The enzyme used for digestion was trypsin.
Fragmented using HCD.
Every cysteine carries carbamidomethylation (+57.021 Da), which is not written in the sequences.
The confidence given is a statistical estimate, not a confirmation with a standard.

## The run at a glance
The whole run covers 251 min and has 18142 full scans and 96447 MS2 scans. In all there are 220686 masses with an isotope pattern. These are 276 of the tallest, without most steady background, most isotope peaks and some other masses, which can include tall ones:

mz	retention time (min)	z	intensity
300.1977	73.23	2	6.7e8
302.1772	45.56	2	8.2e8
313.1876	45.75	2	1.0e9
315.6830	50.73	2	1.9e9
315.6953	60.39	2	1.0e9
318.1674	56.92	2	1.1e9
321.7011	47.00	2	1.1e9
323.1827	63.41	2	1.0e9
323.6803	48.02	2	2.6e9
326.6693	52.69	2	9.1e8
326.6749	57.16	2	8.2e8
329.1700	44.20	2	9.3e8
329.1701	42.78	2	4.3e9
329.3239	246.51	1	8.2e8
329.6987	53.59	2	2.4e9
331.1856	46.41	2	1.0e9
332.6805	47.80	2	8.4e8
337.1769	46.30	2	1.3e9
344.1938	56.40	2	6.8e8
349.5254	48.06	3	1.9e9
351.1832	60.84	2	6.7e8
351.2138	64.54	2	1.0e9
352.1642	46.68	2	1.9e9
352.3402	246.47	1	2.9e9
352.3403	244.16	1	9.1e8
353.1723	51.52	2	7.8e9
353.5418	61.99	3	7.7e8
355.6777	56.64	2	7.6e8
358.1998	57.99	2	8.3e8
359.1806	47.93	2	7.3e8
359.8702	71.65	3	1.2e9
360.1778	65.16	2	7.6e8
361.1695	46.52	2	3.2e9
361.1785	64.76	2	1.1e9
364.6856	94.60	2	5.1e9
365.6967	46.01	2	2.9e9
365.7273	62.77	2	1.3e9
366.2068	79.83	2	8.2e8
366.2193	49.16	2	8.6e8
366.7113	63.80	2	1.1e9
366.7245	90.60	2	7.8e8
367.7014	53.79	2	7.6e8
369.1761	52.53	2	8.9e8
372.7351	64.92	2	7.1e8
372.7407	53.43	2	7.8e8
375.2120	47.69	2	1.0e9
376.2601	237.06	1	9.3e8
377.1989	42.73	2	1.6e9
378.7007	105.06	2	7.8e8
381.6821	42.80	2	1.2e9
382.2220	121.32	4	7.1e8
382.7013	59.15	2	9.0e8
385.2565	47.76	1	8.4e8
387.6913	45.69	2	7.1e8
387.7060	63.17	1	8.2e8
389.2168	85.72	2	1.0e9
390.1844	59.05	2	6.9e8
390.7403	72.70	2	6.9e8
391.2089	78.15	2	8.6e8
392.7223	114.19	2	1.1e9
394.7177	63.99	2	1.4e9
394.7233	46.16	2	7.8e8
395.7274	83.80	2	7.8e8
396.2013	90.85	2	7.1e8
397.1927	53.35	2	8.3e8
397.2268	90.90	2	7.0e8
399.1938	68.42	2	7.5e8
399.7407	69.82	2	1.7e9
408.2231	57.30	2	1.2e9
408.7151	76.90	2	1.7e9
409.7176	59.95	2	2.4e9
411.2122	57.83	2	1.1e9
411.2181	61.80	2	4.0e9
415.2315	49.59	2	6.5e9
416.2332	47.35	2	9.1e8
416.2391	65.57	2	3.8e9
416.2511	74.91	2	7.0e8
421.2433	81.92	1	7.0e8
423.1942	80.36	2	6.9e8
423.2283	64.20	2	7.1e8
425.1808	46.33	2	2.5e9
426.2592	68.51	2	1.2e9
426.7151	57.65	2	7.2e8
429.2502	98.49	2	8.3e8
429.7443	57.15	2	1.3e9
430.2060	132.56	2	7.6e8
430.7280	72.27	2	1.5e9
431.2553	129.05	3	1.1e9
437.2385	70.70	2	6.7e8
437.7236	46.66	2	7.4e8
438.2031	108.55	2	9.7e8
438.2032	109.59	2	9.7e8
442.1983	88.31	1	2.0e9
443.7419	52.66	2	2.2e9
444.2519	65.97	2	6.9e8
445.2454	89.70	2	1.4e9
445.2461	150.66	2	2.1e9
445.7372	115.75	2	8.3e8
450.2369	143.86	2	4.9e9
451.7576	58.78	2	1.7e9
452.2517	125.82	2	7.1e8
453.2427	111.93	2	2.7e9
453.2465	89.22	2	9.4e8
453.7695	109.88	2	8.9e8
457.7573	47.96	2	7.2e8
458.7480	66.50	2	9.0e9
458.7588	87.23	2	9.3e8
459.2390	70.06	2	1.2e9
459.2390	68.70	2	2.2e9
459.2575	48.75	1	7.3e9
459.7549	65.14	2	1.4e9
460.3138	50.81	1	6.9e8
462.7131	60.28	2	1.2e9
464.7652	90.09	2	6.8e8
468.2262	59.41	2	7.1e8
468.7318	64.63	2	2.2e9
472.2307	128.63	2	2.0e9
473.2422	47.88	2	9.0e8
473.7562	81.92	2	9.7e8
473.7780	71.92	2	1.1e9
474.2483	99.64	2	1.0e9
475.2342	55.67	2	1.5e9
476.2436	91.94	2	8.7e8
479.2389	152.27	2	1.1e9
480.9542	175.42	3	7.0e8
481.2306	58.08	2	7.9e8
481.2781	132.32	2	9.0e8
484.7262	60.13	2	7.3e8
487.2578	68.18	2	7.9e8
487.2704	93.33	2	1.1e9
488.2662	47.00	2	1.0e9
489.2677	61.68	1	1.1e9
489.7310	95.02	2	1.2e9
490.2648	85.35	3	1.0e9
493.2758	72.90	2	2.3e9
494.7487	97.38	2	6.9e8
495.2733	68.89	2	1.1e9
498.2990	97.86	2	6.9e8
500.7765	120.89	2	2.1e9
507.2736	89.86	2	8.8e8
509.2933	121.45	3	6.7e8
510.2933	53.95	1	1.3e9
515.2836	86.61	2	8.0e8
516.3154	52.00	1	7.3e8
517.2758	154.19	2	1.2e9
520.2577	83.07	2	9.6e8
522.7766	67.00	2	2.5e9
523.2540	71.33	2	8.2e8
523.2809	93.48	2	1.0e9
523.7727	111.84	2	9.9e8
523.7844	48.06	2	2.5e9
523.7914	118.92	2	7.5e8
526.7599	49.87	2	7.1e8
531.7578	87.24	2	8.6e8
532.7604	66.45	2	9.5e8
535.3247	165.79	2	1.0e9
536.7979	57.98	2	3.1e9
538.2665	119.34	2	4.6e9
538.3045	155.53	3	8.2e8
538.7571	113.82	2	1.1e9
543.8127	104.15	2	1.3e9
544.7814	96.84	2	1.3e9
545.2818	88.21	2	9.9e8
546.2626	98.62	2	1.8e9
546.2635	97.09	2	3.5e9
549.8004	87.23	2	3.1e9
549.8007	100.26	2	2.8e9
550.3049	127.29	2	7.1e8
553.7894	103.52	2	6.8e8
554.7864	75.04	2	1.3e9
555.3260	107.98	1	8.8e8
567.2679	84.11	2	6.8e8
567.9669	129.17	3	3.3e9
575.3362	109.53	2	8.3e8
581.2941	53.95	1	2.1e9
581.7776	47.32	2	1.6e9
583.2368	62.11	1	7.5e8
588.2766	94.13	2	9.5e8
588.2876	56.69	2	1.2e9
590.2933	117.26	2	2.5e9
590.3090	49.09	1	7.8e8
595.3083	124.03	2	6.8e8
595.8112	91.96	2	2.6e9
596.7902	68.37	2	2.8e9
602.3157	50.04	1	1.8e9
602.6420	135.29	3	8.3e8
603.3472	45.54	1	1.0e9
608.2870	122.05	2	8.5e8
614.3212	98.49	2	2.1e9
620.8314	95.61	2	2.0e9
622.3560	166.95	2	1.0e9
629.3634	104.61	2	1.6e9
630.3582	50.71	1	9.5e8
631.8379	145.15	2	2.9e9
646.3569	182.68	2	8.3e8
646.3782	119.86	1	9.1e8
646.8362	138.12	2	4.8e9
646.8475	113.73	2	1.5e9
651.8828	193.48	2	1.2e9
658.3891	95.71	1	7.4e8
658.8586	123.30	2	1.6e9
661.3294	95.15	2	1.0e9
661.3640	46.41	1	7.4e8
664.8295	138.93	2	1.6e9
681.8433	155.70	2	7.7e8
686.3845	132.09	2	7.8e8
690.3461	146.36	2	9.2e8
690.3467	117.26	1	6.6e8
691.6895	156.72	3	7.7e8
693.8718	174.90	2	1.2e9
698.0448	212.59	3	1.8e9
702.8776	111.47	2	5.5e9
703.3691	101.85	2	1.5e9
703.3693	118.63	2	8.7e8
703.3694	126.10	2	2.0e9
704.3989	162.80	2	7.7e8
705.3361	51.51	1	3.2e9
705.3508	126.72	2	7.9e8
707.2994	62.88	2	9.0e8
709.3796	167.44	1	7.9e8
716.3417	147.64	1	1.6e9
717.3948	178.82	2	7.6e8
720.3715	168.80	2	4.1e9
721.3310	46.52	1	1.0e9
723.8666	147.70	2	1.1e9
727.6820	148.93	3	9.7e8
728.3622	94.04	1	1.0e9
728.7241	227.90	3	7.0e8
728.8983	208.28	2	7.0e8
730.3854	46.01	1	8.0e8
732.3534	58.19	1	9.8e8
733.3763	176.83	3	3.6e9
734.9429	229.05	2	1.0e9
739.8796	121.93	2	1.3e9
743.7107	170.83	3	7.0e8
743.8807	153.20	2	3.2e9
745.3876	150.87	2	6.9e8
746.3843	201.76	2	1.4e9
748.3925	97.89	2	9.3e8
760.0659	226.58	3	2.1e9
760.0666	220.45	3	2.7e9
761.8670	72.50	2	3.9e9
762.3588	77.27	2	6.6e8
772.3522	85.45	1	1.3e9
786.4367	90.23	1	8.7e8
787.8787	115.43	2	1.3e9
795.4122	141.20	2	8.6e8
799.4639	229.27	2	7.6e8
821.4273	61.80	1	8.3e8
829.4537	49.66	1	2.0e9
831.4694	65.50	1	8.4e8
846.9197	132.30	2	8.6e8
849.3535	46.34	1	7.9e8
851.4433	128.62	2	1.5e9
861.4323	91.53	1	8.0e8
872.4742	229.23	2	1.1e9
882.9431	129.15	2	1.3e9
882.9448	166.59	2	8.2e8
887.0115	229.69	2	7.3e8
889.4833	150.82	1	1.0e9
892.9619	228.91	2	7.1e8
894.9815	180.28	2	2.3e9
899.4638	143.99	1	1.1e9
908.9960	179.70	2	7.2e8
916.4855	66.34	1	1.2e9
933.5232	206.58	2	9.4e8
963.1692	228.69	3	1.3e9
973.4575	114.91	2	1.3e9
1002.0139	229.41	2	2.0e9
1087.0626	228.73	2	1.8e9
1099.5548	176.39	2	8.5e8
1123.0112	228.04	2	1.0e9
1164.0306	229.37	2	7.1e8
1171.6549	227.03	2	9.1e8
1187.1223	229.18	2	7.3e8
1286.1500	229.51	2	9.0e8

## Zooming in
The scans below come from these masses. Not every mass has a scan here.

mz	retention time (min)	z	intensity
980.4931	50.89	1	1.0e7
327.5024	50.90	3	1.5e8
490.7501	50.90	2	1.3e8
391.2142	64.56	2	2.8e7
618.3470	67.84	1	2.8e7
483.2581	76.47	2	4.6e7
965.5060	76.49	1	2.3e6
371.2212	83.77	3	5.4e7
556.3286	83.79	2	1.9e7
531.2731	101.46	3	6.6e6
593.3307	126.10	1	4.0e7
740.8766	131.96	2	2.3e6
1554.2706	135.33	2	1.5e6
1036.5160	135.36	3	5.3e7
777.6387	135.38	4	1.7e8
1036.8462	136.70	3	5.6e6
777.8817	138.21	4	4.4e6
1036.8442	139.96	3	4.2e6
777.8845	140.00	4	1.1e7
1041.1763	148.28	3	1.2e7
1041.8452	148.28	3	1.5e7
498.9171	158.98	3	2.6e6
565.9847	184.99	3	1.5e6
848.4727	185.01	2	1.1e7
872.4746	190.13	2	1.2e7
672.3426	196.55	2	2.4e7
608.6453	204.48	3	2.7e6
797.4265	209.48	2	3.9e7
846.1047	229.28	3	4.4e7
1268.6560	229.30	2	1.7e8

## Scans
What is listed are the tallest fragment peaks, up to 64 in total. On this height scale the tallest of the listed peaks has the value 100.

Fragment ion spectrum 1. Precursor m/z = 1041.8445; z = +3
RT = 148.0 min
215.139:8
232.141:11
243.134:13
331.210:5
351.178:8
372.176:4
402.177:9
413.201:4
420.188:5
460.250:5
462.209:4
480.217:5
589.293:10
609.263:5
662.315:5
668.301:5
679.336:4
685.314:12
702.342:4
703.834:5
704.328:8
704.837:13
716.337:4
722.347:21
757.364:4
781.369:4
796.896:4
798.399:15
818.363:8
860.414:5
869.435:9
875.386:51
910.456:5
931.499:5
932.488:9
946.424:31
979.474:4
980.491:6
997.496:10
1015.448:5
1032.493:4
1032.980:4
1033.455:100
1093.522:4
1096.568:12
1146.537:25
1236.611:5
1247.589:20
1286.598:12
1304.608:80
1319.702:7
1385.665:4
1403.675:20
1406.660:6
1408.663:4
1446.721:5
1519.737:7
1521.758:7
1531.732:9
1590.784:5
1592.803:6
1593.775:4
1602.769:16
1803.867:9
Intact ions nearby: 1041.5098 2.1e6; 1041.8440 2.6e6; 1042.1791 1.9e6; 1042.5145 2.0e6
Top hit: IEEHAKP[+15.9949]ISDSNAIAQVGTISAGNDEEVGR, probability 35% / IEEH[+15.9949]AKPISDSNAIAQVGTISAGNDEEVGR, probability 25%
Assignments (top candidate):
- 232.141: y2
- 331.210: y3
- 460.250: y4
- 589.293: y5
- 704.328: y6
- 818.363: y7
- 875.386: y8
- 946.424: y9
- 1033.455: y10
- 1146.537: y11
- 1247.589: y12
- 1304.608: y13
- 1403.675: y14
- 702.342: y14²⁺
- 1531.732: y15
- 1602.769: y16
- 243.134: b2
- 372.176: b3
- 1408.663: b13
- 704.837: b13²⁺
- 1521.758: b14
- 1592.803: b15
- 796.896: b15²⁺
- 910.456: b17²⁺
- 1015.448: y10-H2O
- 1286.598: y13-H2O
- 1385.665: y14-H2O
- 757.364: y15-H2O²⁺
- 980.491: b19-H2O²⁺
- 215.139: a2

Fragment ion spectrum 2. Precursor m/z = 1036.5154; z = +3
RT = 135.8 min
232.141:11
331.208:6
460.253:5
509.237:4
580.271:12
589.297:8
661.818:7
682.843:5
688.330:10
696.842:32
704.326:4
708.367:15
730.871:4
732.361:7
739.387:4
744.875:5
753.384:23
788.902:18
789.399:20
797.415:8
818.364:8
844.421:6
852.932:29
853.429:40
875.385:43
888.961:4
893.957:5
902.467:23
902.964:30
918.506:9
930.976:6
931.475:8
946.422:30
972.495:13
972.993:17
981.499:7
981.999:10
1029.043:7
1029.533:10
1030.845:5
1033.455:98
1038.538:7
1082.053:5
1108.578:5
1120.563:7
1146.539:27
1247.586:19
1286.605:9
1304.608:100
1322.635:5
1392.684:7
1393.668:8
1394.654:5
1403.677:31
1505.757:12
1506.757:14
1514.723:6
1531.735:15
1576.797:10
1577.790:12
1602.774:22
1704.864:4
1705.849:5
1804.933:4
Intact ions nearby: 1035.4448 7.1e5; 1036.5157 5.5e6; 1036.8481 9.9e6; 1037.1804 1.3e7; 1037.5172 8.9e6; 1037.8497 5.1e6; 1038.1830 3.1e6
Top hit: IEEHAKPISDSNAIAQVGTISAGNDEEVGR, probability 99%
Assignments:
- 232.141: y2
- 331.208: y3
- 460.253: y4
- 589.297: y5
- 704.326: y6
- 818.364: y7
- 875.385: y8
- 946.422: y9
- 1033.455: y10
- 1146.539: y11
- 1247.586: y12
- 1304.608: y13
- 1403.677: y14
- 1531.735: y15
- 1602.774: y16
- 893.957: y18²⁺
- 509.237: b4
- 580.271: b5
- 708.367: b6
- 918.506: b8
- 1120.563: b10
- 1392.684: b13
- 696.842: b13²⁺
- 1505.757: b14
- 753.384: b14²⁺
- 1576.797: b15
- 788.902: b15²⁺
- 1704.864: b16
- 852.932: b16²⁺
- 902.467: b17²⁺
- 930.976: b18²⁺
- 981.499: b19²⁺
- 1286.605: y13-H2O
- 688.330: b13-NH3²⁺
- 744.875: b14-NH3²⁺
- 844.421: b16-NH3²⁺
- 972.495: b19-H2O²⁺
- 972.993: b19-NH3²⁺
- 1029.043: b20-H2O²⁺
- 1029.533: b20-NH3²⁺
- 1030.845: precursor-NH3³⁺
- 789.399: b15²⁺ 13C
- 853.429: b16²⁺ 13C
- 902.964: b17²⁺ 13C
- 931.475: b18²⁺ 13C
- 981.999: b19²⁺ 13C
- 1506.757: b14 13C
- 1577.790: b15 13C

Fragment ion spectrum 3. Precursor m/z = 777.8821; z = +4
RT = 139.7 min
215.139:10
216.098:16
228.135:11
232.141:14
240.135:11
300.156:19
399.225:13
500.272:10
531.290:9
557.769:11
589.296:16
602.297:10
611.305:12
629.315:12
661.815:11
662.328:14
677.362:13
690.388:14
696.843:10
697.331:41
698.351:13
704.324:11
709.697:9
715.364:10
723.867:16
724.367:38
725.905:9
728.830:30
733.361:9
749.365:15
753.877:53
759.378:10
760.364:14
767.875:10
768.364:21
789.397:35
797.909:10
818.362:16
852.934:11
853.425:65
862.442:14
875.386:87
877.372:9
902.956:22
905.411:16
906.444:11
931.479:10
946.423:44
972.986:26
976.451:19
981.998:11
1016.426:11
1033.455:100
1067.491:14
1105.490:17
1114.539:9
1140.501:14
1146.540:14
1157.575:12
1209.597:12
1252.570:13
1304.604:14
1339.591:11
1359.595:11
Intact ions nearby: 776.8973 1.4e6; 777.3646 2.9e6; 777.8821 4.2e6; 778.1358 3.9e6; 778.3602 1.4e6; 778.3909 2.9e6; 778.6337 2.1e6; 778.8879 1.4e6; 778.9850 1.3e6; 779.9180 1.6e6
Against scan 2, this peptide measures about 0.97 Da heavier. Recurring here: scan 2's y5, y6, y7, y8, y9, y10, y11 and y13. Shifted by that mass, divided by the ion's charge: that scan's b13²⁺ to 697.331, b14²⁺ to 753.877, b15²⁺ to 789.397, b16²⁺ to 853.425, b17²⁺ to 902.956.
Top hit: IEEHAKPISDSN[+0.9840]AIAQVGTISAGNDEEVGR, probability 80%
Assignments:
- 232.141: y2
- 589.296: y5
- 704.324: y6
- 818.362: y7
- 875.386: y8
- 946.423: y9
- 1033.455: y10
- 1146.540: y11
- 1304.604: y13
- 661.815: b12²⁺
- 697.331: b13²⁺
- 753.877: b14²⁺
- 789.397: b15²⁺
- 853.425: b16²⁺
- 902.956: b17²⁺
- 931.479: b18²⁺
- 981.998: b19²⁺
- 1016.426: y10-NH3
- 972.986: b19-H2O²⁺
- 215.139: a2
- 216.098: internal-SAG
- 228.135: internal-QV
- 300.156: internal-N[+0.9840]AI

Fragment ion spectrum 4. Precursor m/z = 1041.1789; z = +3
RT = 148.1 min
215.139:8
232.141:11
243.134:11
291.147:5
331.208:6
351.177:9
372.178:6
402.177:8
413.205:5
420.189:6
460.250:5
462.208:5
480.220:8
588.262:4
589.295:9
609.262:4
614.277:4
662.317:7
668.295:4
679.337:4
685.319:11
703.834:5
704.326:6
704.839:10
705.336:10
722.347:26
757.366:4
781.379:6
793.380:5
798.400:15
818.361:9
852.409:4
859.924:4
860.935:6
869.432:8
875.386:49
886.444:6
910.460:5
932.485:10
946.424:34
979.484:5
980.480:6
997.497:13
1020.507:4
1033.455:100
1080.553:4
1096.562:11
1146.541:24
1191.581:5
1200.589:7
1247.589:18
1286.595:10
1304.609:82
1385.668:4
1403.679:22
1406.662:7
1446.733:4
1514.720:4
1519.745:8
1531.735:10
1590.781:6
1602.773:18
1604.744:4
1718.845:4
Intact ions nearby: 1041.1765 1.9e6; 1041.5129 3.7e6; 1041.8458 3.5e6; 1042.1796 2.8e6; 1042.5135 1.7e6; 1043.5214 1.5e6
Top hit: IEEHAK[+14.0157]PISDSNAIAQVGTISAGNDEEVGR, probability 35% / IEEHAKPISD[+14.0157]SNAIAQVGTISAGNDEEVGR, probability 30% / IEE[+14.0157]HAKPISDSNAIAQVGTISAGNDEEVGR, probability 15%
Assignments (top candidate):
- 232.141: y2
- 331.208: y3
- 460.250: y4
- 589.295: y5
- 704.326: y6
- 818.361: y7
- 875.386: y8
- 946.424: y9
- 1033.455: y10
- 1146.541: y11
- 1247.589: y12
- 1304.609: y13
- 1403.679: y14
- 1531.735: y15
- 1602.773: y16
- 1200.589: y24²⁺
- 243.134: b2
- 372.178: b3
- 1286.595: y13-H2O
- 1385.668: y14-H2O
- 1514.720: y15-NH3
- 757.366: y15-H2O²⁺
- 793.380: y16-NH3²⁺
- 1191.581: y24-H2O²⁺
- 215.139: a2
- 413.205: internal-PISD
- 614.277: internal-PISDSN

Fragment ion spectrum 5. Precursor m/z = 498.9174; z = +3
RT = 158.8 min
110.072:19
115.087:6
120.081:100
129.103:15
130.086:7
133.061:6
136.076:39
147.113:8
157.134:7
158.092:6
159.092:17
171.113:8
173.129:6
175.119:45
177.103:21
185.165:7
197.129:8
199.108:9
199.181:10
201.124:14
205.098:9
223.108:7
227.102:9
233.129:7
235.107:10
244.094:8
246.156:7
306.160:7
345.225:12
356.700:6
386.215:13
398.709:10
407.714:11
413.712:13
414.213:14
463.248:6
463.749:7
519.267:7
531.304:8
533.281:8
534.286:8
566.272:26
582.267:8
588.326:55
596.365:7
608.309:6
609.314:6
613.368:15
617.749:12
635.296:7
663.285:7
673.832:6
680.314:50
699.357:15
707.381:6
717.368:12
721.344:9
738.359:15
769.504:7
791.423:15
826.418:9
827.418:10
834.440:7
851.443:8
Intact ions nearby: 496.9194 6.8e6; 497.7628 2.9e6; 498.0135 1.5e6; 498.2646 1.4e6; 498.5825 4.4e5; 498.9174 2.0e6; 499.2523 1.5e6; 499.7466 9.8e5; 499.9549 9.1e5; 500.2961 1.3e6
Top hit: FGATHELGVFEMR picked at isotope +1, probability 99%
Assignments:
- 175.119: y1
- 306.160: y2
- 582.267: y4
- 738.359: y6
- 851.443: y7
- 673.832: y12²⁺
- 205.098: b2
- 158.092: y1-NH3
- 177.103: a2
- 110.072: immonium H
- 120.081: immonium F

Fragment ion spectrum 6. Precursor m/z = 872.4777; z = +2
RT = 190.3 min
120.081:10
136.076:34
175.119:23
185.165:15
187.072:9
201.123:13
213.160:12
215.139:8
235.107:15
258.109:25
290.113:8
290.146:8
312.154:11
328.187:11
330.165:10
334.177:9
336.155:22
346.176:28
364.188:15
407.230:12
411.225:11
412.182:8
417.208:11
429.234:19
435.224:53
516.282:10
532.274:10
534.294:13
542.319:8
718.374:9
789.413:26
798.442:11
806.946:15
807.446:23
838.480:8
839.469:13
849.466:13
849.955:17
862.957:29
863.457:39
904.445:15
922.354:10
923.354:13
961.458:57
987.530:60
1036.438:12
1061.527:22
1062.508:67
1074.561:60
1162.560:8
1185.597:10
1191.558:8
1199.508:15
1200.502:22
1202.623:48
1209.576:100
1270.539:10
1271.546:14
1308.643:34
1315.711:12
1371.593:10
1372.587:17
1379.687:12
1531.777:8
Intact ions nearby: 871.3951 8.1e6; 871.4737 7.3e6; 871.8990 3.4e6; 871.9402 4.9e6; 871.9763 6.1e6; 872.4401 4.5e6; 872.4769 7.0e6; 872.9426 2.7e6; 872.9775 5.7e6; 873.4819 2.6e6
Top hit: VLDTLQSPIQMTLER, probability 90%
Assignments:
- 175.119: y1
- 987.530: y8
- 1074.561: y9
- 1202.623: y10
- 1315.711: y11
- 1531.777: y13
- 213.160: b2
- 328.187: b3
- 429.234: b4
- 542.319: b5
- 1185.597: y10-NH3
- 411.225: b4-H2O
- 185.165: a2
- 863.457: precursor-H2O²⁺
- 312.154: internal-LDT-H2O
- 330.165: internal-LDT

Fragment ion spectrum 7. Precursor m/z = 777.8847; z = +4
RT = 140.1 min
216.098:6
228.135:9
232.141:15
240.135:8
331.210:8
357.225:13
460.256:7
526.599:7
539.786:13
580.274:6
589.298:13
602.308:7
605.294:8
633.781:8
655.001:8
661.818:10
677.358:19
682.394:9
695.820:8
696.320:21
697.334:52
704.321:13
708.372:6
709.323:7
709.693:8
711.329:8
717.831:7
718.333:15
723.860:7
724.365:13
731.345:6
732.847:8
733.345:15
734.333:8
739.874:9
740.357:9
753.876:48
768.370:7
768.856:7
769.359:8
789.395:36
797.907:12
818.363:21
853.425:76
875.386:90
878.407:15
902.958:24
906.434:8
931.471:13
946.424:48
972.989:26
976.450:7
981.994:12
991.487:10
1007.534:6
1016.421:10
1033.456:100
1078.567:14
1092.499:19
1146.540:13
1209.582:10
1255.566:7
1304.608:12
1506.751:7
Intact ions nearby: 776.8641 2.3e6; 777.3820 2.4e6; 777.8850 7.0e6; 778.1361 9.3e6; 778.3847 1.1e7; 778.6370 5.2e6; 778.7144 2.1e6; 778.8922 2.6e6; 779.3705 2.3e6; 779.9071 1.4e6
Relative to scan 2, the neutral mass is about 0.99 Da heavier. Recurring here: that scan's y5, y6, y7, y8, y9, y10, y11 and y13. Shifted by that mass, divided by the ion's charge: that scan's b13²⁺ to 697.334, b14 to 1506.751, b14²⁺ to 753.876, b15²⁺ to 789.395, b16²⁺ to 853.425.
Top hit: IEEHAKPISDSN[+0.9840]AIAQVGTISAGNDEEVGR, probability 85%
Assignments:
- 232.141: y2
- 331.210: y3
- 460.256: y4
- 589.298: y5
- 704.321: y6
- 818.363: y7
- 875.386: y8
- 946.424: y9
- 1033.456: y10
- 1146.540: y11
- 1304.608: y13
- 580.274: b5
- 708.372: b6
- 661.818: b12²⁺
- 697.334: b13²⁺
- 1506.751: b14
- 753.876: b14²⁺
- 789.395: b15²⁺
- 526.599: b15³⁺
- 853.425: b16²⁺
- 902.958: b17²⁺
- 602.308: b17³⁺
- 931.471: b18²⁺
- 981.994: b19²⁺
- 655.001: b19³⁺
- 1016.421: y10-NH3
- 972.989: b19-H2O²⁺
- 216.098: internal-SAG
- 228.135: internal-QV

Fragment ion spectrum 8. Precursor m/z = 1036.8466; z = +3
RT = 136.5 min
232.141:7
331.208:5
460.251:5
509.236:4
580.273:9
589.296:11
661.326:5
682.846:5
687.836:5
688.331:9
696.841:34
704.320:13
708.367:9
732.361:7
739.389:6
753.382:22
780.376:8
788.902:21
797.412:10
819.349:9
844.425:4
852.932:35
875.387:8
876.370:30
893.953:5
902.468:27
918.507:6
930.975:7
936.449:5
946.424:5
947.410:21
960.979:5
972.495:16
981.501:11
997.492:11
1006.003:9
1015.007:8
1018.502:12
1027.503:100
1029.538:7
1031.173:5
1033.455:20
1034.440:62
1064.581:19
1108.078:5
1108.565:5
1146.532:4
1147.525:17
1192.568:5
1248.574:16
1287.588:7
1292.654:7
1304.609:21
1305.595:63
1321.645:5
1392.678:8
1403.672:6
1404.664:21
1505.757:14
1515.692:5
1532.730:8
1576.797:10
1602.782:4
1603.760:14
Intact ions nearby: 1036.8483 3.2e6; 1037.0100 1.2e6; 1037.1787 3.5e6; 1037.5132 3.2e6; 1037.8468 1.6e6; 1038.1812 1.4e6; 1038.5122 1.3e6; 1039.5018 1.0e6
The same neutral mass as scan 7, in a different charge state, but 4 min earlier. A modification may sit on another residue here, which would move the fragments between the two sites. The peaks in common include that scan's b5, b6, y2, y3, y4, y5 and y6.
Top hit: IEEHAKPISDSNAIAQVGTISAGN[+0.9840]DEEVGR, probability 99%
Assignments:
- 232.141: y2
- 331.208: y3
- 460.251: y4
- 589.296: y5
- 704.320: y6
- 819.349: y7
- 876.370: y8
- 947.410: y9
- 1034.440: y10
- 1147.525: y11
- 1248.574: y12
- 1305.595: y13
- 1404.664: y14
- 1532.730: y15
- 1603.760: y16
- 509.236: b4
- 580.273: b5
- 708.367: b6
- 918.507: b8
- 1321.645: b12
- 661.326: b12²⁺
- 1392.678: b13
- 696.841: b13²⁺
- 1505.757: b14
- 753.382: b14²⁺
- 1576.797: b15
- 788.902: b15²⁺
- 852.932: b16²⁺
- 902.468: b17²⁺
- 930.975: b18²⁺
- 981.501: b19²⁺
- 1287.588: y13-H2O
- 1515.692: y15-NH3
- 1192.568: y24-NH3²⁺
- 1304.609: b12-NH3
- 687.836: b13-H2O²⁺
- 688.331: b13-NH3²⁺
- 844.425: b16-NH3²⁺
- 893.953: b17-NH3²⁺
- 972.495: b19-H2O²⁺
- 1029.538: b20-NH3²⁺
- 1108.078: b22-H2O²⁺
- 1108.565: b22-NH3²⁺
- 1031.173: precursor-NH3³⁺

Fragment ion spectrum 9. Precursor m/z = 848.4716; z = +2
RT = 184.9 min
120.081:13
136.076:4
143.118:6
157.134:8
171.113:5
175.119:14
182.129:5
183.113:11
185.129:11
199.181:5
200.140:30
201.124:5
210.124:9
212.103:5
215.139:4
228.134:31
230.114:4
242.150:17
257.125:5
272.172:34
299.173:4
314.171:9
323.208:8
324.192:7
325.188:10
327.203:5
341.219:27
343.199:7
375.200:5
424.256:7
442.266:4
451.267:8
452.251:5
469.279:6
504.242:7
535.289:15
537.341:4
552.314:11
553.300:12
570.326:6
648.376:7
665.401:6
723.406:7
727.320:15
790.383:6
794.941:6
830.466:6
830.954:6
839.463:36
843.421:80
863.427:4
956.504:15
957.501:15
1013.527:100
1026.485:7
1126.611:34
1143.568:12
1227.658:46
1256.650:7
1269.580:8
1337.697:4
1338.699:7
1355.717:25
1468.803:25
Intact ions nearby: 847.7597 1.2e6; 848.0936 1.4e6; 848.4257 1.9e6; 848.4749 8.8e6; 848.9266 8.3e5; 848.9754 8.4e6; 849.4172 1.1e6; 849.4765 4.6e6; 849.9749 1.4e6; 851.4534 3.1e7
Top hit: QVLQTIGLPLEEAER, probability 99%
Assignments:
- 175.119: y1
- 375.200: y3
- 504.242: y4
- 843.421: y7
- 956.504: y8
- 1013.527: y9
- 1126.611: y10
- 1227.658: y11
- 1355.717: y12
- 1468.803: y13
- 228.134: b2
- 341.219: b3
- 469.279: b4
- 570.326: b5
- 1337.697: y12-H2O
- 1338.699: y12-NH3
- 210.124: b2-H2O
- 323.208: b3-H2O
- 324.192: b3-NH3
- 451.267: b4-H2O
- 452.251: b4-NH3
- 552.314: b5-H2O
- 553.300: b5-NH3
- 665.401: b6-H2O
- 723.406: b7-NH3
- 200.140: a2
- 839.463: precursor-H2O²⁺
- 143.118: internal-IG-CO
- 171.113: internal-IG
- 212.103: internal-QT-H2O
- 215.139: internal-TI
- 230.114: internal-QT
- 242.150: internal-LQ
- 325.188: internal-LQT-H2O
- 343.199: internal-LQT
- 442.266: internal-VLQT
- 957.501: y8 13C

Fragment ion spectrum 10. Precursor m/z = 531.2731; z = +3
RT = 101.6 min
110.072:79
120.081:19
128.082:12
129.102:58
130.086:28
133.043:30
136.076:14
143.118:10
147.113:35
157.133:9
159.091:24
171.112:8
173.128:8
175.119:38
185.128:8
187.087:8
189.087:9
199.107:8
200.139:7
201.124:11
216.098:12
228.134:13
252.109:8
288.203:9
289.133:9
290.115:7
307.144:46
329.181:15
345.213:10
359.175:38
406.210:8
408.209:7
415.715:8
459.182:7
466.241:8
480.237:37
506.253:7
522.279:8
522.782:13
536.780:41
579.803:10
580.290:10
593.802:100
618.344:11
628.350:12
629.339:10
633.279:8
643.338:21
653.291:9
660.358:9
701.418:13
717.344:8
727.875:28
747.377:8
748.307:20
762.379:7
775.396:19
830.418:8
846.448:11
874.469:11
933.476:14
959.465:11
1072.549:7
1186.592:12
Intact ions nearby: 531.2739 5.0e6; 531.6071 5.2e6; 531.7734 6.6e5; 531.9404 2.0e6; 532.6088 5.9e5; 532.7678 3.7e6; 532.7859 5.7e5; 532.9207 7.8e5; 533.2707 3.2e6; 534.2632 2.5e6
Top hit: HNRPPDLELNVCK, probability 99%
Assignments:
- 147.113: y1
- 307.144: y2
- 406.210: y3
- 762.379: y6
- 727.875: y12²⁺
- 252.109: b2
- 408.209: b3
- 717.344: b6
- 359.175: b6²⁺
- 830.418: b7
- 415.715: b7²⁺
- 959.465: b8
- 480.237: b8²⁺
- 1072.549: b9
- 536.780: b9²⁺
- 1186.592: b10
- 593.802: b10²⁺
- 643.338: b11²⁺
- 129.102: y1-H2O
- 130.086: y1-NH3
- 289.133: y2-H2O
- 290.115: y2-NH3
- 200.139: internal-LN-CO
- 228.134: internal-LN
- 466.241: internal-RPPD
- 110.072: immonium H
- 133.043: immonium C(cam)

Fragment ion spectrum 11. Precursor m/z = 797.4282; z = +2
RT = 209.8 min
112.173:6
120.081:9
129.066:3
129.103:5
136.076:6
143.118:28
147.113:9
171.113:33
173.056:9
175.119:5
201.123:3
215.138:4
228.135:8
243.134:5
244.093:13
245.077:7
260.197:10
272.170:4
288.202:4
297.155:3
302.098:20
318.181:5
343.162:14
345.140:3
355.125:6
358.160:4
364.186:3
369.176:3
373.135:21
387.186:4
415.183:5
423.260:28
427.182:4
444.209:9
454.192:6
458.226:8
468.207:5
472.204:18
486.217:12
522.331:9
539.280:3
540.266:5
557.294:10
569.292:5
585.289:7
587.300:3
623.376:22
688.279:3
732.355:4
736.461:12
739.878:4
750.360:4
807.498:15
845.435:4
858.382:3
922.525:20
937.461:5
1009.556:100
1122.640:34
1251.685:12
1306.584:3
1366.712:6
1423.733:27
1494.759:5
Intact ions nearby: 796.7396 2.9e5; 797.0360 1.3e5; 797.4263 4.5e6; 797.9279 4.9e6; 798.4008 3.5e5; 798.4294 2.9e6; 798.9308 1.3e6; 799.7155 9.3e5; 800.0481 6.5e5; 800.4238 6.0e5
Top hit: no confident match

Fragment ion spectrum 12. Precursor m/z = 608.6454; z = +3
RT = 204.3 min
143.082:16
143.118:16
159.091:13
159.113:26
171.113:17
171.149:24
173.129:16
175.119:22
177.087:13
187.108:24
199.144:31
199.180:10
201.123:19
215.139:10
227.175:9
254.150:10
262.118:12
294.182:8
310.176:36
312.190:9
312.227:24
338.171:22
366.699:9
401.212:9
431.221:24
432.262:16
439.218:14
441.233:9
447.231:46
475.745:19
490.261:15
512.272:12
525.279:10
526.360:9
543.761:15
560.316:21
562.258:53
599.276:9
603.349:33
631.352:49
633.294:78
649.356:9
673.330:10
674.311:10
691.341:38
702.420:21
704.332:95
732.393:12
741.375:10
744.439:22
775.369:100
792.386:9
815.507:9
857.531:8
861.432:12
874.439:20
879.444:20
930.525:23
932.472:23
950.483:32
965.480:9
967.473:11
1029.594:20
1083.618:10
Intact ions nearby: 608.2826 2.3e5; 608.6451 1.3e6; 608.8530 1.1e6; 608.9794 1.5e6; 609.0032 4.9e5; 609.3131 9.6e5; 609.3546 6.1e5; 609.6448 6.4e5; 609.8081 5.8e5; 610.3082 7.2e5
Top hit: MSKTSLTEAVAAADSQGR picked at isotope +1, probability 90%
Assignments:
- 175.119: y1
- 447.231: y4
- 562.258: y5
- 633.294: y6
- 704.332: y7
- 775.369: y8
- 874.439: y9

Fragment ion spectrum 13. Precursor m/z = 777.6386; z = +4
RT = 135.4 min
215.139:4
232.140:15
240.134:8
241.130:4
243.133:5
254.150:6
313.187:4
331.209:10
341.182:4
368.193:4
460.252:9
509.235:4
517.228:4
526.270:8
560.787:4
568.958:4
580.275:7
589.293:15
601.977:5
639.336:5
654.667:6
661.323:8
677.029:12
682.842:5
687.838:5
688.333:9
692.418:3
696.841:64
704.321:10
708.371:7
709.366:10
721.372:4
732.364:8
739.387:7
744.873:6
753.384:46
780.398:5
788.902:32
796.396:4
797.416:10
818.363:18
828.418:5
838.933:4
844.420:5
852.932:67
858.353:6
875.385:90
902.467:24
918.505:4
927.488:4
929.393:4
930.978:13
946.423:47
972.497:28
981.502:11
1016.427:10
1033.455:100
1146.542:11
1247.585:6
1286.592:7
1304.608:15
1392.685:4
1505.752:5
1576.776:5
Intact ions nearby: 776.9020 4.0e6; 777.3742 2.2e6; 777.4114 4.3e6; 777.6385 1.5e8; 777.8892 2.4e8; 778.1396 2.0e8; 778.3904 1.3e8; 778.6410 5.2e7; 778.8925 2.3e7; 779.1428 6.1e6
The same neutral mass as scan 2, in a different charge state and at about the same time. Shared peaks include that scan's y6, y7, y8, y9, y10, y11, y12 and y13.
Top hit: IEEHAKPISDSNAIAQVGTISAGNDEEVGR, probability 99%
Assignments:
- 232.140: y2
- 331.209: y3
- 460.252: y4
- 589.293: y5
- 704.321: y6
- 818.363: y7
- 875.385: y8
- 946.423: y9
- 1033.455: y10
- 517.228: y10²⁺
- 1146.542: y11
- 1247.585: y12
- 1304.608: y13
- 243.133: b2
- 509.235: b4
- 580.275: b5
- 708.371: b6
- 918.505: b8
- 560.787: b10²⁺
- 661.323: b12²⁺
- 1392.685: b13
- 696.841: b13²⁺
- 1505.752: b14
- 753.384: b14²⁺
- 788.902: b15²⁺
- 526.270: b15³⁺
- 852.932: b16²⁺
- 568.958: b16³⁺
- 902.467: b17²⁺
- 601.977: b17³⁺
- 930.978: b18²⁺
- 981.502: b19²⁺
- 654.667: b19³⁺
- 721.372: b21³⁺
- 858.353: y8-NH3
- 929.393: y9-NH3
- 1016.427: y10-NH3
- 1286.592: y13-H2O
- 687.838: b13-H2O²⁺
- 688.333: b13-NH3²⁺
- 744.873: b14-NH3²⁺
- 844.420: b16-NH3²⁺
- 972.497: b19-H2O²⁺
- 215.139: a2
- 313.187: internal-IAQ

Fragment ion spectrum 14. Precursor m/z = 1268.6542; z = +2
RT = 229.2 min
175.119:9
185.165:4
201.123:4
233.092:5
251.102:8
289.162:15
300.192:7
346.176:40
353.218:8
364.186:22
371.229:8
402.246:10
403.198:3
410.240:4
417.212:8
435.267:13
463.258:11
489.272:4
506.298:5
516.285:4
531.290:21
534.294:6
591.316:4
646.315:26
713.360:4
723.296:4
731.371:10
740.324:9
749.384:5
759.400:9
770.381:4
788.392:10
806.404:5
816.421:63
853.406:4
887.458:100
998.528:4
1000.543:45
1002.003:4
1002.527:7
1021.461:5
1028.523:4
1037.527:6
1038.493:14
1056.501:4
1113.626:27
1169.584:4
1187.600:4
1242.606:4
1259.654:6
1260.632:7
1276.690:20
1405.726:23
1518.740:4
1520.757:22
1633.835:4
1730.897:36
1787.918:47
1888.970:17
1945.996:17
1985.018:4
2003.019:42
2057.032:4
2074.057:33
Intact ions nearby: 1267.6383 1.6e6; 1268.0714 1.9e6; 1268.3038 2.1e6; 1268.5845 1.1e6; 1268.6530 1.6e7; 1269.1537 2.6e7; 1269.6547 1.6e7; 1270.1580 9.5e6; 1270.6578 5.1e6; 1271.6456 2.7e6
Top hit: YSLVAGGTGPLDEYLIAGLDEINR, probability 99%
Assignments:
- 175.119: y1
- 289.162: y2
- 402.246: y3
- 531.290: y4
- 646.315: y5
- 759.400: y6
- 816.421: y7
- 887.458: y8
- 1000.543: y9
- 1113.626: y10
- 1276.690: y11
- 1405.726: y12
- 1520.757: y13
- 1633.835: y14
- 1730.897: y15
- 1787.918: y16
- 1888.970: y17
- 1945.996: y18
- 2003.019: y19
- 1002.003: y19²⁺
- 2074.057: y20
- 1037.527: y20²⁺
- 251.102: b2
- 364.186: b3
- 463.258: b4
- 534.294: b5
- 591.316: b6
- 749.384: b8
- 806.404: b9
- 2057.032: y20-NH3
- 1028.523: y20-H2O²⁺
- 233.092: b2-H2O
- 346.176: b3-H2O
- 516.285: b5-H2O
- 731.371: b8-H2O
- 788.392: b9-H2O
- 998.528: b11-H2O
- 1242.606: b13-H2O
- 1518.740: b15-H2O
- 506.298: a5
- 1259.654: precursor-H2O²⁺
- 201.123: internal-SL
- 300.192: internal-SLV
- 371.229: internal-SLVA

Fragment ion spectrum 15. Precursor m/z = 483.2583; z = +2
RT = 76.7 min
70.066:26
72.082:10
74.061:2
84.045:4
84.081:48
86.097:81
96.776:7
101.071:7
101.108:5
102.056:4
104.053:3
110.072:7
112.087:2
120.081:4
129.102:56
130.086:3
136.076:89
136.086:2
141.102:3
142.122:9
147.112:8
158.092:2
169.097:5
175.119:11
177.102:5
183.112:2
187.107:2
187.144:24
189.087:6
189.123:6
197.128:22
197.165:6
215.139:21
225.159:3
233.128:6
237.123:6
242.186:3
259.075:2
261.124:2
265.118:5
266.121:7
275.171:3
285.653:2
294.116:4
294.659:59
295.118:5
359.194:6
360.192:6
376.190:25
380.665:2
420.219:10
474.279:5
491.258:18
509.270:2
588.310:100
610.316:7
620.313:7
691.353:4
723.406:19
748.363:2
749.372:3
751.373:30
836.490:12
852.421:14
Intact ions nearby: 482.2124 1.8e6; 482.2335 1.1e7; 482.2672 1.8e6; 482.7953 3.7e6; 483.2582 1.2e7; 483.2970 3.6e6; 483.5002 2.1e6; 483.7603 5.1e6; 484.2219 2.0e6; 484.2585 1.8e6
Top hit: ITYPASTGR, probability 98%
Assignments:
- 175.119: y1
- 420.219: y4
- 491.258: y5
- 588.310: y6
- 294.659: y6²⁺
- 751.373: y7
- 376.190: y7²⁺
- 852.421: y8
- 215.139: b2
- 158.092: y1-NH3
- 285.653: y6-H2O²⁺
- 197.128: b2-H2O
- 360.192: b3-H2O
- 187.144: a2
- 141.102: internal-PA-CO
- 169.097: internal-PA
- 189.087: internal-ST
- 233.128: internal-YP-CO
- 237.123: internal-TY-CO
- 261.124: internal-YP
- 265.118: internal-TY
- 70.066: immonium P
- 74.061: immonium T
- 86.097: immonium L/I
- 112.087: immonium R-NH3
- 136.076: immonium Y

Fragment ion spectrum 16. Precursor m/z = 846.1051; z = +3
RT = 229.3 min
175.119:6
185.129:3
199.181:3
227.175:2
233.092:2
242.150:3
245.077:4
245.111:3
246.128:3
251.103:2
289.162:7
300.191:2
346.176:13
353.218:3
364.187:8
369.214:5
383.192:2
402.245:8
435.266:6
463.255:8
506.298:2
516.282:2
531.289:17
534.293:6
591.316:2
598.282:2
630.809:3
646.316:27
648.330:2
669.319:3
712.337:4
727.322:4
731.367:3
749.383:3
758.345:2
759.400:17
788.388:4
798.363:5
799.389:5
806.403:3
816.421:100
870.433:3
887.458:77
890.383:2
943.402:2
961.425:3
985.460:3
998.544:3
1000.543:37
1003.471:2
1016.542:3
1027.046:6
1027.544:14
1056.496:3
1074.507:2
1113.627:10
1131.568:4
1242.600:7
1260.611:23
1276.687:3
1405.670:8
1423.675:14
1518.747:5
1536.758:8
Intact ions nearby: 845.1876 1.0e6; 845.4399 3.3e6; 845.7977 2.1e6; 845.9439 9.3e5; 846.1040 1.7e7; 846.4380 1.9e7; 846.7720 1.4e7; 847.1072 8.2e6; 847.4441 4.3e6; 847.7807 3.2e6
Same neutral mass as scan 14, in a different charge state and at about the same time. Shared peaks include scan 14's y4, y5, y6, y7, y8, y9, y10 and y11.
Top hit: YSLVAGGTGPLDEYLIAGLDEINR, probability 99%
Assignments:
- 175.119: y1
- 289.162: y2
- 402.245: y3
- 531.289: y4
- 646.316: y5
- 759.400: y6
- 816.421: y7
- 887.458: y8
- 1000.543: y9
- 1113.627: y10
- 1276.687: y11
- 251.103: b2
- 364.187: b3
- 463.255: b4
- 534.293: b5
- 591.316: b6
- 648.330: b7
- 749.383: b8
- 806.403: b9
- 1016.542: b11
- 1131.568: b12
- 1260.611: b13
- 1423.675: b14
- 1536.758: b15
- 799.389: y7-NH3
- 870.433: y8-NH3
- 233.092: b2-H2O
- 346.176: b3-H2O
- 516.282: b5-H2O
- 731.367: b8-H2O
- 788.388: b9-H2O
- 1242.600: b13-H2O
- 1405.670: b14-H2O
- 1518.747: b15-H2O
- 506.298: a5
- 185.129: internal-IA
- 199.181: internal-LI-CO
- 227.175: internal-LI
- 242.150: internal-IAG
- 245.077: internal-DE
- 300.191: internal-SLV
- 369.214: internal-TGPL
- 383.192: internal-GPLD

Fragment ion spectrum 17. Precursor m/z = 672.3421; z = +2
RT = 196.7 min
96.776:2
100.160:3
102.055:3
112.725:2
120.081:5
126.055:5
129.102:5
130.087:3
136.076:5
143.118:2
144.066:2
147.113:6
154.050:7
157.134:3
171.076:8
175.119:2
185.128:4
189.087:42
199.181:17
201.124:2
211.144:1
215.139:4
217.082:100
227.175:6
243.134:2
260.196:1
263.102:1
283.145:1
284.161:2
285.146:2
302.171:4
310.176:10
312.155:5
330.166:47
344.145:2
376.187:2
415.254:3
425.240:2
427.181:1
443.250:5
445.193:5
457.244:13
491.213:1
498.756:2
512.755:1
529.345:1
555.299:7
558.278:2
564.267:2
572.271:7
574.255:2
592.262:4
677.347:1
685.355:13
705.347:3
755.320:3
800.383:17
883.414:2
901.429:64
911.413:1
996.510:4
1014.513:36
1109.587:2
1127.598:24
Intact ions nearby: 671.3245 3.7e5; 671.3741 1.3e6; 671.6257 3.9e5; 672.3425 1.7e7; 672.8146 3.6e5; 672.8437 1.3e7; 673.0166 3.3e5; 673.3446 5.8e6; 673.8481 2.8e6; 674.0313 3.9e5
Top hit: SELLTDLDFYK, probability 99%
Assignments:
- 147.113: y1
- 310.176: y2
- 457.244: y3
- 572.271: y4
- 685.355: y5
- 800.383: y6
- 901.429: y7
- 1014.513: y8
- 1127.598: y9
- 217.082: b2
- 330.166: b3
- 443.250: b4
- 129.102: y1-H2O
- 130.087: y1-NH3
- 883.414: y7-H2O
- 996.510: y8-H2O
- 498.756: y8-H2O²⁺
- 1109.587: y9-H2O
- 555.299: y9-H2O²⁺
- 312.155: b3-H2O
- 425.240: b4-H2O
- 189.087: a2
- 302.171: a3
- 415.254: a4
- 199.181: internal-LL-CO
- 215.139: internal-LT
- 227.175: internal-LL
- 243.134: internal-EL
- 263.102: internal-DF
- 344.145: internal-DLD
- 376.187: internal-LDF
- 445.193: internal-TDLD
- 491.213: internal-DLDF
- 102.055: immonium E
- 120.081: immonium F
- 136.076: immonium Y

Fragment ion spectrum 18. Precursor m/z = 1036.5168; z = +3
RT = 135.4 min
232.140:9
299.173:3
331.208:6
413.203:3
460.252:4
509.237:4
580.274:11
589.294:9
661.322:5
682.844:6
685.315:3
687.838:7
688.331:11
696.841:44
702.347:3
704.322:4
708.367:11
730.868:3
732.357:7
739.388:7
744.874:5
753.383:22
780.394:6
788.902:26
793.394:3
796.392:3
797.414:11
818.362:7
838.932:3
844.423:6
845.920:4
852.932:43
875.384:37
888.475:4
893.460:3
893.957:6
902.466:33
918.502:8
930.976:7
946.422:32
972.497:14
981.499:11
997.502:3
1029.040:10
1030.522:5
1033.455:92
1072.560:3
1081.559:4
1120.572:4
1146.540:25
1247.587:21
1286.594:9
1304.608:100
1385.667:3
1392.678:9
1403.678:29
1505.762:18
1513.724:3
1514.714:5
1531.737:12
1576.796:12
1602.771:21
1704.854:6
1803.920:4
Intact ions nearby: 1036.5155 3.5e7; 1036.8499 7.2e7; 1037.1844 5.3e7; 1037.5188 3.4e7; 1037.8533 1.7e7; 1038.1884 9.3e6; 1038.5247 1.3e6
Same neutral mass as scan 13, in a different charge state and at about the same time. The peaks in common include scan 13's y6, y7, y8, y9, y10, y11, y12 and y13.
Top hit: IEEHAKPISDSNAIAQVGTISAGNDEEVGR, probability 99%
Assignments:
- 232.140: y2
- 331.208: y3
- 460.252: y4
- 589.294: y5
- 704.322: y6
- 818.362: y7
- 875.384: y8
- 946.422: y9
- 1033.455: y10
- 1146.540: y11
- 1247.587: y12
- 1304.608: y13
- 1403.678: y14
- 702.347: y14²⁺
- 1531.737: y15
- 1602.771: y16
- 893.957: y18²⁺
- 509.237: b4
- 580.274: b5
- 708.367: b6
- 918.502: b8
- 1120.572: b10
- 661.322: b12²⁺
- 1392.678: b13
- 696.841: b13²⁺
- 1505.762: b14
- 753.383: b14²⁺
- 1576.796: b15
- 788.902: b15²⁺
- 1704.854: b16
- 852.932: b16²⁺
- 1803.920: b17
- 902.466: b17²⁺
- 930.976: b18²⁺
- 981.499: b19²⁺
- 1081.559: b21²⁺
- 1286.594: y13-H2O
- 1385.667: y14-H2O
- 1513.724: y15-H2O
- 1514.714: y15-NH3
- 687.838: b13-H2O²⁺
- 688.331: b13-NH3²⁺
- 744.874: b14-NH3²⁺
- 780.394: b15-NH3²⁺
- 844.423: b16-NH3²⁺
- 893.460: b17-H2O²⁺
- 972.497: b19-H2O²⁺
- 1029.040: b20-H2O²⁺
- 1072.560: b21-H2O²⁺
- 299.173: internal-NAI
- 413.203: internal-PISD

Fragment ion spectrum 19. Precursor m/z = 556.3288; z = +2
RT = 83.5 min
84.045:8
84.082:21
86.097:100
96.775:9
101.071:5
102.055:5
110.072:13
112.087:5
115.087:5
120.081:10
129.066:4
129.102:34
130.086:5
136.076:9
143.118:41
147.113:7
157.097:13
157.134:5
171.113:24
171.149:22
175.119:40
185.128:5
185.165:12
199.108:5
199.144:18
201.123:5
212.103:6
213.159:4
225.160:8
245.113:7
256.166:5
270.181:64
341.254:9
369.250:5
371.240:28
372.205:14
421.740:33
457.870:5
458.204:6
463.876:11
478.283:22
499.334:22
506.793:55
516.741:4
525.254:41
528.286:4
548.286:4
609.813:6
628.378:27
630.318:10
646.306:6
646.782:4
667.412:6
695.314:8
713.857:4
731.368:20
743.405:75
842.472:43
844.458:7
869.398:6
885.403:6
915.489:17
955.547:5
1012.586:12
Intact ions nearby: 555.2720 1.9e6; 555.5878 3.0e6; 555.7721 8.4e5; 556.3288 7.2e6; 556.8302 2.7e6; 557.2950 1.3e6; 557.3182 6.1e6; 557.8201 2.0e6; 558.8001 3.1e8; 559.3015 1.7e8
Top hit: VGLVDEKPVR, probability 99%
Assignments:
- 175.119: y1
- 371.240: y3
- 499.334: y4
- 628.378: y5
- 743.405: y6
- 372.205: y6²⁺
- 842.472: y7
- 421.740: y7²⁺
- 478.283: y8²⁺
- 1012.586: y9
- 506.793: y9²⁺
- 157.097: b2
- 270.181: b3
- 369.250: b4
- 129.102: a2
- 341.254: a4
- 143.118: internal-GL-CO
- 171.113: internal-GL
- 185.165: internal-LV-CO
- 213.159: internal-LV
- 84.045: immonium E-H2O
- 84.082: immonium K-NH3
- 86.097: immonium L/I
- 102.055: immonium E
- 112.087: immonium R-NH3

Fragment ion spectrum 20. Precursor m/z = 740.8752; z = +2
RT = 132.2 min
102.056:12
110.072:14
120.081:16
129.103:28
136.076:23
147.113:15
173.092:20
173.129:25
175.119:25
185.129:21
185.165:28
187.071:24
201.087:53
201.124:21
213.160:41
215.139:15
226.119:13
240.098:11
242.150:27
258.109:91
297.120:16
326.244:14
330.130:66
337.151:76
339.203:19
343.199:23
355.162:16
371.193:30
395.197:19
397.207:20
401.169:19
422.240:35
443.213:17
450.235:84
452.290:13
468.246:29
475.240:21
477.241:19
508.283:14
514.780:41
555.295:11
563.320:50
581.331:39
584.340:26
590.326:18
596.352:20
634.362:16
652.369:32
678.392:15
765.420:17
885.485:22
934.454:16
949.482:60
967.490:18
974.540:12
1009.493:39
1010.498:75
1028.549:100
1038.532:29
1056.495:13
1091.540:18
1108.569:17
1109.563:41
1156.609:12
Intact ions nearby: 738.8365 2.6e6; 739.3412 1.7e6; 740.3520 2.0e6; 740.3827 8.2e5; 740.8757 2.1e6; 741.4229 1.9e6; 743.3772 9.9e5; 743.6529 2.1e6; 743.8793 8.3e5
Top hit: AEEIAW[+15.9949]SAVIM[+15.9949]TK, probability 90%
Assignments:
- 147.113: y1
- 395.197: y3
- 508.283: y4
- 678.392: y6
- 765.420: y7
- 967.490: y8
- 1038.532: y9
- 201.087: b2
- 330.130: b3
- 443.213: b4
- 129.103: y1-H2O
- 590.326: y5-NH3
- 949.482: y8-H2O
- 475.240: y8-H2O²⁺
- 974.540: y9-CH4SO
- 173.092: a2
- 102.056: immonium E

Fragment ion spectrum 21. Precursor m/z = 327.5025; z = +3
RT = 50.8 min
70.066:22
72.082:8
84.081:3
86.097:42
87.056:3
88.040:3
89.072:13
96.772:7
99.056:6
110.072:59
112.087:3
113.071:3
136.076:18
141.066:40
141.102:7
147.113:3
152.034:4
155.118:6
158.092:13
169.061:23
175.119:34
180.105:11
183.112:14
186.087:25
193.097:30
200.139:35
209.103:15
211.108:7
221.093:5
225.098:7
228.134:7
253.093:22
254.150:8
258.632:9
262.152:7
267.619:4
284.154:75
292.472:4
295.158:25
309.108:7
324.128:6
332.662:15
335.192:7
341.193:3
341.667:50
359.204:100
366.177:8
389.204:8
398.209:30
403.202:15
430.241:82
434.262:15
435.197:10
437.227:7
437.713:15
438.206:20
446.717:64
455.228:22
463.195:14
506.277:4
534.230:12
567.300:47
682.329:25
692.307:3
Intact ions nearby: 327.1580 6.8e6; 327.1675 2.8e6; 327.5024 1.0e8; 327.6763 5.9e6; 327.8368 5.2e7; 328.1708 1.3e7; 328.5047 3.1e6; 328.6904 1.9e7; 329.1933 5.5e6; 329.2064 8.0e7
Top hit: ANIDHAPSR, probability 99%
Assignments:
- 175.119: y1
- 262.152: y2
- 359.204: y3
- 180.105: y3²⁺
- 430.241: y4
- 567.300: y5
- 284.154: y5²⁺
- 682.329: y6
- 341.667: y6²⁺
- 398.209: y7²⁺
- 455.228: y8²⁺
- 186.087: b2
- 341.193: y3-H2O
- 332.662: y6-H2O²⁺
- 389.204: y7-H2O²⁺
- 446.717: y8-NH3²⁺
- 169.061: b2-NH3
- 534.230: b5-NH3
- 267.619: b5-NH3²⁺
- 158.092: a2
- 200.139: internal-NI-CO
- 209.103: internal-HA
- 225.098: internal-DH-CO
- 228.134: internal-NI
- 253.093: internal-DH
- 324.128: internal-DHA
- 366.177: internal-IDH
- 70.066: immonium P
- 86.097: immonium L/I
- 87.056: immonium N
- 88.040: immonium D
- 110.072: immonium H
- 112.087: immonium R-NH3

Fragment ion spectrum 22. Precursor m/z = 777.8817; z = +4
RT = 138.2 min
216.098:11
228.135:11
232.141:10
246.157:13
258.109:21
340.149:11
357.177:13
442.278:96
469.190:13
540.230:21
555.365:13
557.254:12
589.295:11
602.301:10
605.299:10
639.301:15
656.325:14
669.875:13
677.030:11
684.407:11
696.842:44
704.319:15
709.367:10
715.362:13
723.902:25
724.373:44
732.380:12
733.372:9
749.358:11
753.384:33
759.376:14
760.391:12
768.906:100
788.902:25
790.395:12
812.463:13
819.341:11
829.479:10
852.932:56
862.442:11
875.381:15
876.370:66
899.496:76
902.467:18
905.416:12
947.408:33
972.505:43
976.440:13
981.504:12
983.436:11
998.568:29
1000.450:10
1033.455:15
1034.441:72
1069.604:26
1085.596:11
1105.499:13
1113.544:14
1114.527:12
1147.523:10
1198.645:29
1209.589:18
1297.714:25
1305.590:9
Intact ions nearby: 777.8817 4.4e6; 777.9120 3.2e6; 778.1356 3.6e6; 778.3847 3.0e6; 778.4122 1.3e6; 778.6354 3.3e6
Same precursor as scan 7, but 2 min earlier. A modification may sit on another residue here, which would move the fragments between the two sites. Recurring here: scan 7's y2, y5 and y6.
Top hit: IEEHAKPISDSNAIAQVGTISAGN[+0.9840]DEEVGR, probability 90%
Assignments:
- 232.141: y2
- 589.295: y5
- 704.319: y6
- 819.341: y7
- 876.370: y8
- 947.408: y9
- 1034.441: y10
- 1147.523: y11
- 1305.590: y13
- 696.842: b13²⁺
- 753.384: b14²⁺
- 788.902: b15²⁺
- 852.932: b16²⁺
- 902.467: b17²⁺
- 981.504: b19²⁺
- 216.098: internal-SAG

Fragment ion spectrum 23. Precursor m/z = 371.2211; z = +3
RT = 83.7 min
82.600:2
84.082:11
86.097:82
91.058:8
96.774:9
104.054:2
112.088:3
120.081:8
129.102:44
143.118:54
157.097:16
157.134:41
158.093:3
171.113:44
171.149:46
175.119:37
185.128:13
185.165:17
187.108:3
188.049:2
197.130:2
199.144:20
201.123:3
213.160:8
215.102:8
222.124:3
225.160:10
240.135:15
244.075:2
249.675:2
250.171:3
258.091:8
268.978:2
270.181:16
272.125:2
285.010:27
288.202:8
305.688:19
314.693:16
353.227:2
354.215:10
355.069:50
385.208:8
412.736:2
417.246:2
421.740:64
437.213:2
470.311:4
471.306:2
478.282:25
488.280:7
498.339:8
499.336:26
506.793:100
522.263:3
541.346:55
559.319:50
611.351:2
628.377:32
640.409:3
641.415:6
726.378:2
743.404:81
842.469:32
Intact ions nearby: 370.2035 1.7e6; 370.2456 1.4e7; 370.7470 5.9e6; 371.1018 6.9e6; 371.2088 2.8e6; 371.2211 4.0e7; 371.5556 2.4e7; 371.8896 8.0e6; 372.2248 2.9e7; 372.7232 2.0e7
The same neutral mass as scan 19, in a different charge state and at about the same time. Shared peaks include that scan's y1, y4, y5, y6, y7, y7²⁺, y8²⁺ and y9²⁺.
Top hit: VGLVDEKPVR, probability 99%
Assignments:
- 175.119: y1
- 499.336: y4
- 250.171: y4²⁺
- 628.377: y5
- 314.693: y5²⁺
- 743.404: y6
- 842.469: y7
- 421.740: y7²⁺
- 478.282: y8²⁺
- 506.793: y9²⁺
- 157.097: b2
- 270.181: b3
- 158.093: y1-NH3
- 353.227: y3-H2O
- 354.215: y3-NH3
- 611.351: y5-NH3
- 305.688: y5-H2O²⁺
- 726.378: y6-NH3
- 412.736: y7-H2O²⁺
- 129.102: a2
- 143.118: internal-GL-CO
- 171.113: internal-GL
- 185.165: internal-LV-CO
- 187.108: internal-VD-CO
- 197.130: internal-PV
- 213.160: internal-LV
- 215.102: internal-VD
- 385.208: internal-GLVD
- 84.082: immonium K-NH3
- 86.097: immonium L/I
- 112.088: immonium R-NH3

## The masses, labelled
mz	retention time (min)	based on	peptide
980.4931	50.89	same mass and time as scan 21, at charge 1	ANIDHAPSR
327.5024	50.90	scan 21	ANIDHAPSR
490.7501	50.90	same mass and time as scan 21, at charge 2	ANIDHAPSR
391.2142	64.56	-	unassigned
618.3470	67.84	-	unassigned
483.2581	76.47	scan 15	ITYPASTGR
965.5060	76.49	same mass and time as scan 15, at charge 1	ITYPASTGR
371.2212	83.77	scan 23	VGLVDEKPVR
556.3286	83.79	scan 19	VGLVDEKPVR
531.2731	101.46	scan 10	HNRPPDLELNVCK
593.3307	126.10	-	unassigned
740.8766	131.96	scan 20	AEEIAW[+15.9949]SAVIM[+15.9949]TK
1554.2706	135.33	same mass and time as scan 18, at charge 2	IEEHAKPISDSNAIAQVGTISAGNDEEVGR
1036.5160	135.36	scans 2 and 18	IEEHAKPISDSNAIAQVGTISAGNDEEVGR
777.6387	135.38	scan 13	IEEHAKPISDSNAIAQVGTISAGNDEEVGR
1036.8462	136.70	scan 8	IEEHAKPISDSNAIAQVGTISAGN[+0.9840]DEEVGR
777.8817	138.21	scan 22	IEEHAKPISDSNAIAQVGTISAGN[+0.9840]DEEVGR
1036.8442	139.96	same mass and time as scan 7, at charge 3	IEEHAKPISDSN[+0.9840]AIAQVGTISAGNDEEVGR
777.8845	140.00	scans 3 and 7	IEEHAKPISDSN[+0.9840]AIAQVGTISAGNDEEVGR
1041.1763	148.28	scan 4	IEEHAK[+14.0157]PISDSNAIAQVGTISAGNDEEVGR (site uncertain)
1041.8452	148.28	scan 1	IEEHAKP[+15.9949]ISDSNAIAQVGTISAGNDEEVGR (only a guess)
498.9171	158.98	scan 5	FGATHELGVFEMR picked at isotope +1
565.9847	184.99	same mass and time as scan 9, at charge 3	QVLQTIGLPLEEAER
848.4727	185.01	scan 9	QVLQTIGLPLEEAER
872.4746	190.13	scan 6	VLDTLQSPIQMTLER
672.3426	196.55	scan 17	SELLTDLDFYK
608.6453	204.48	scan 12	MSKTSLTEAVAAADSQGR picked at isotope +1
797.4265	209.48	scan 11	unassigned
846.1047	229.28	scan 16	YSLVAGGTGPLDEYLIAGLDEINR
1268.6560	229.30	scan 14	YSLVAGGTGPLDEYLIAGLDEINR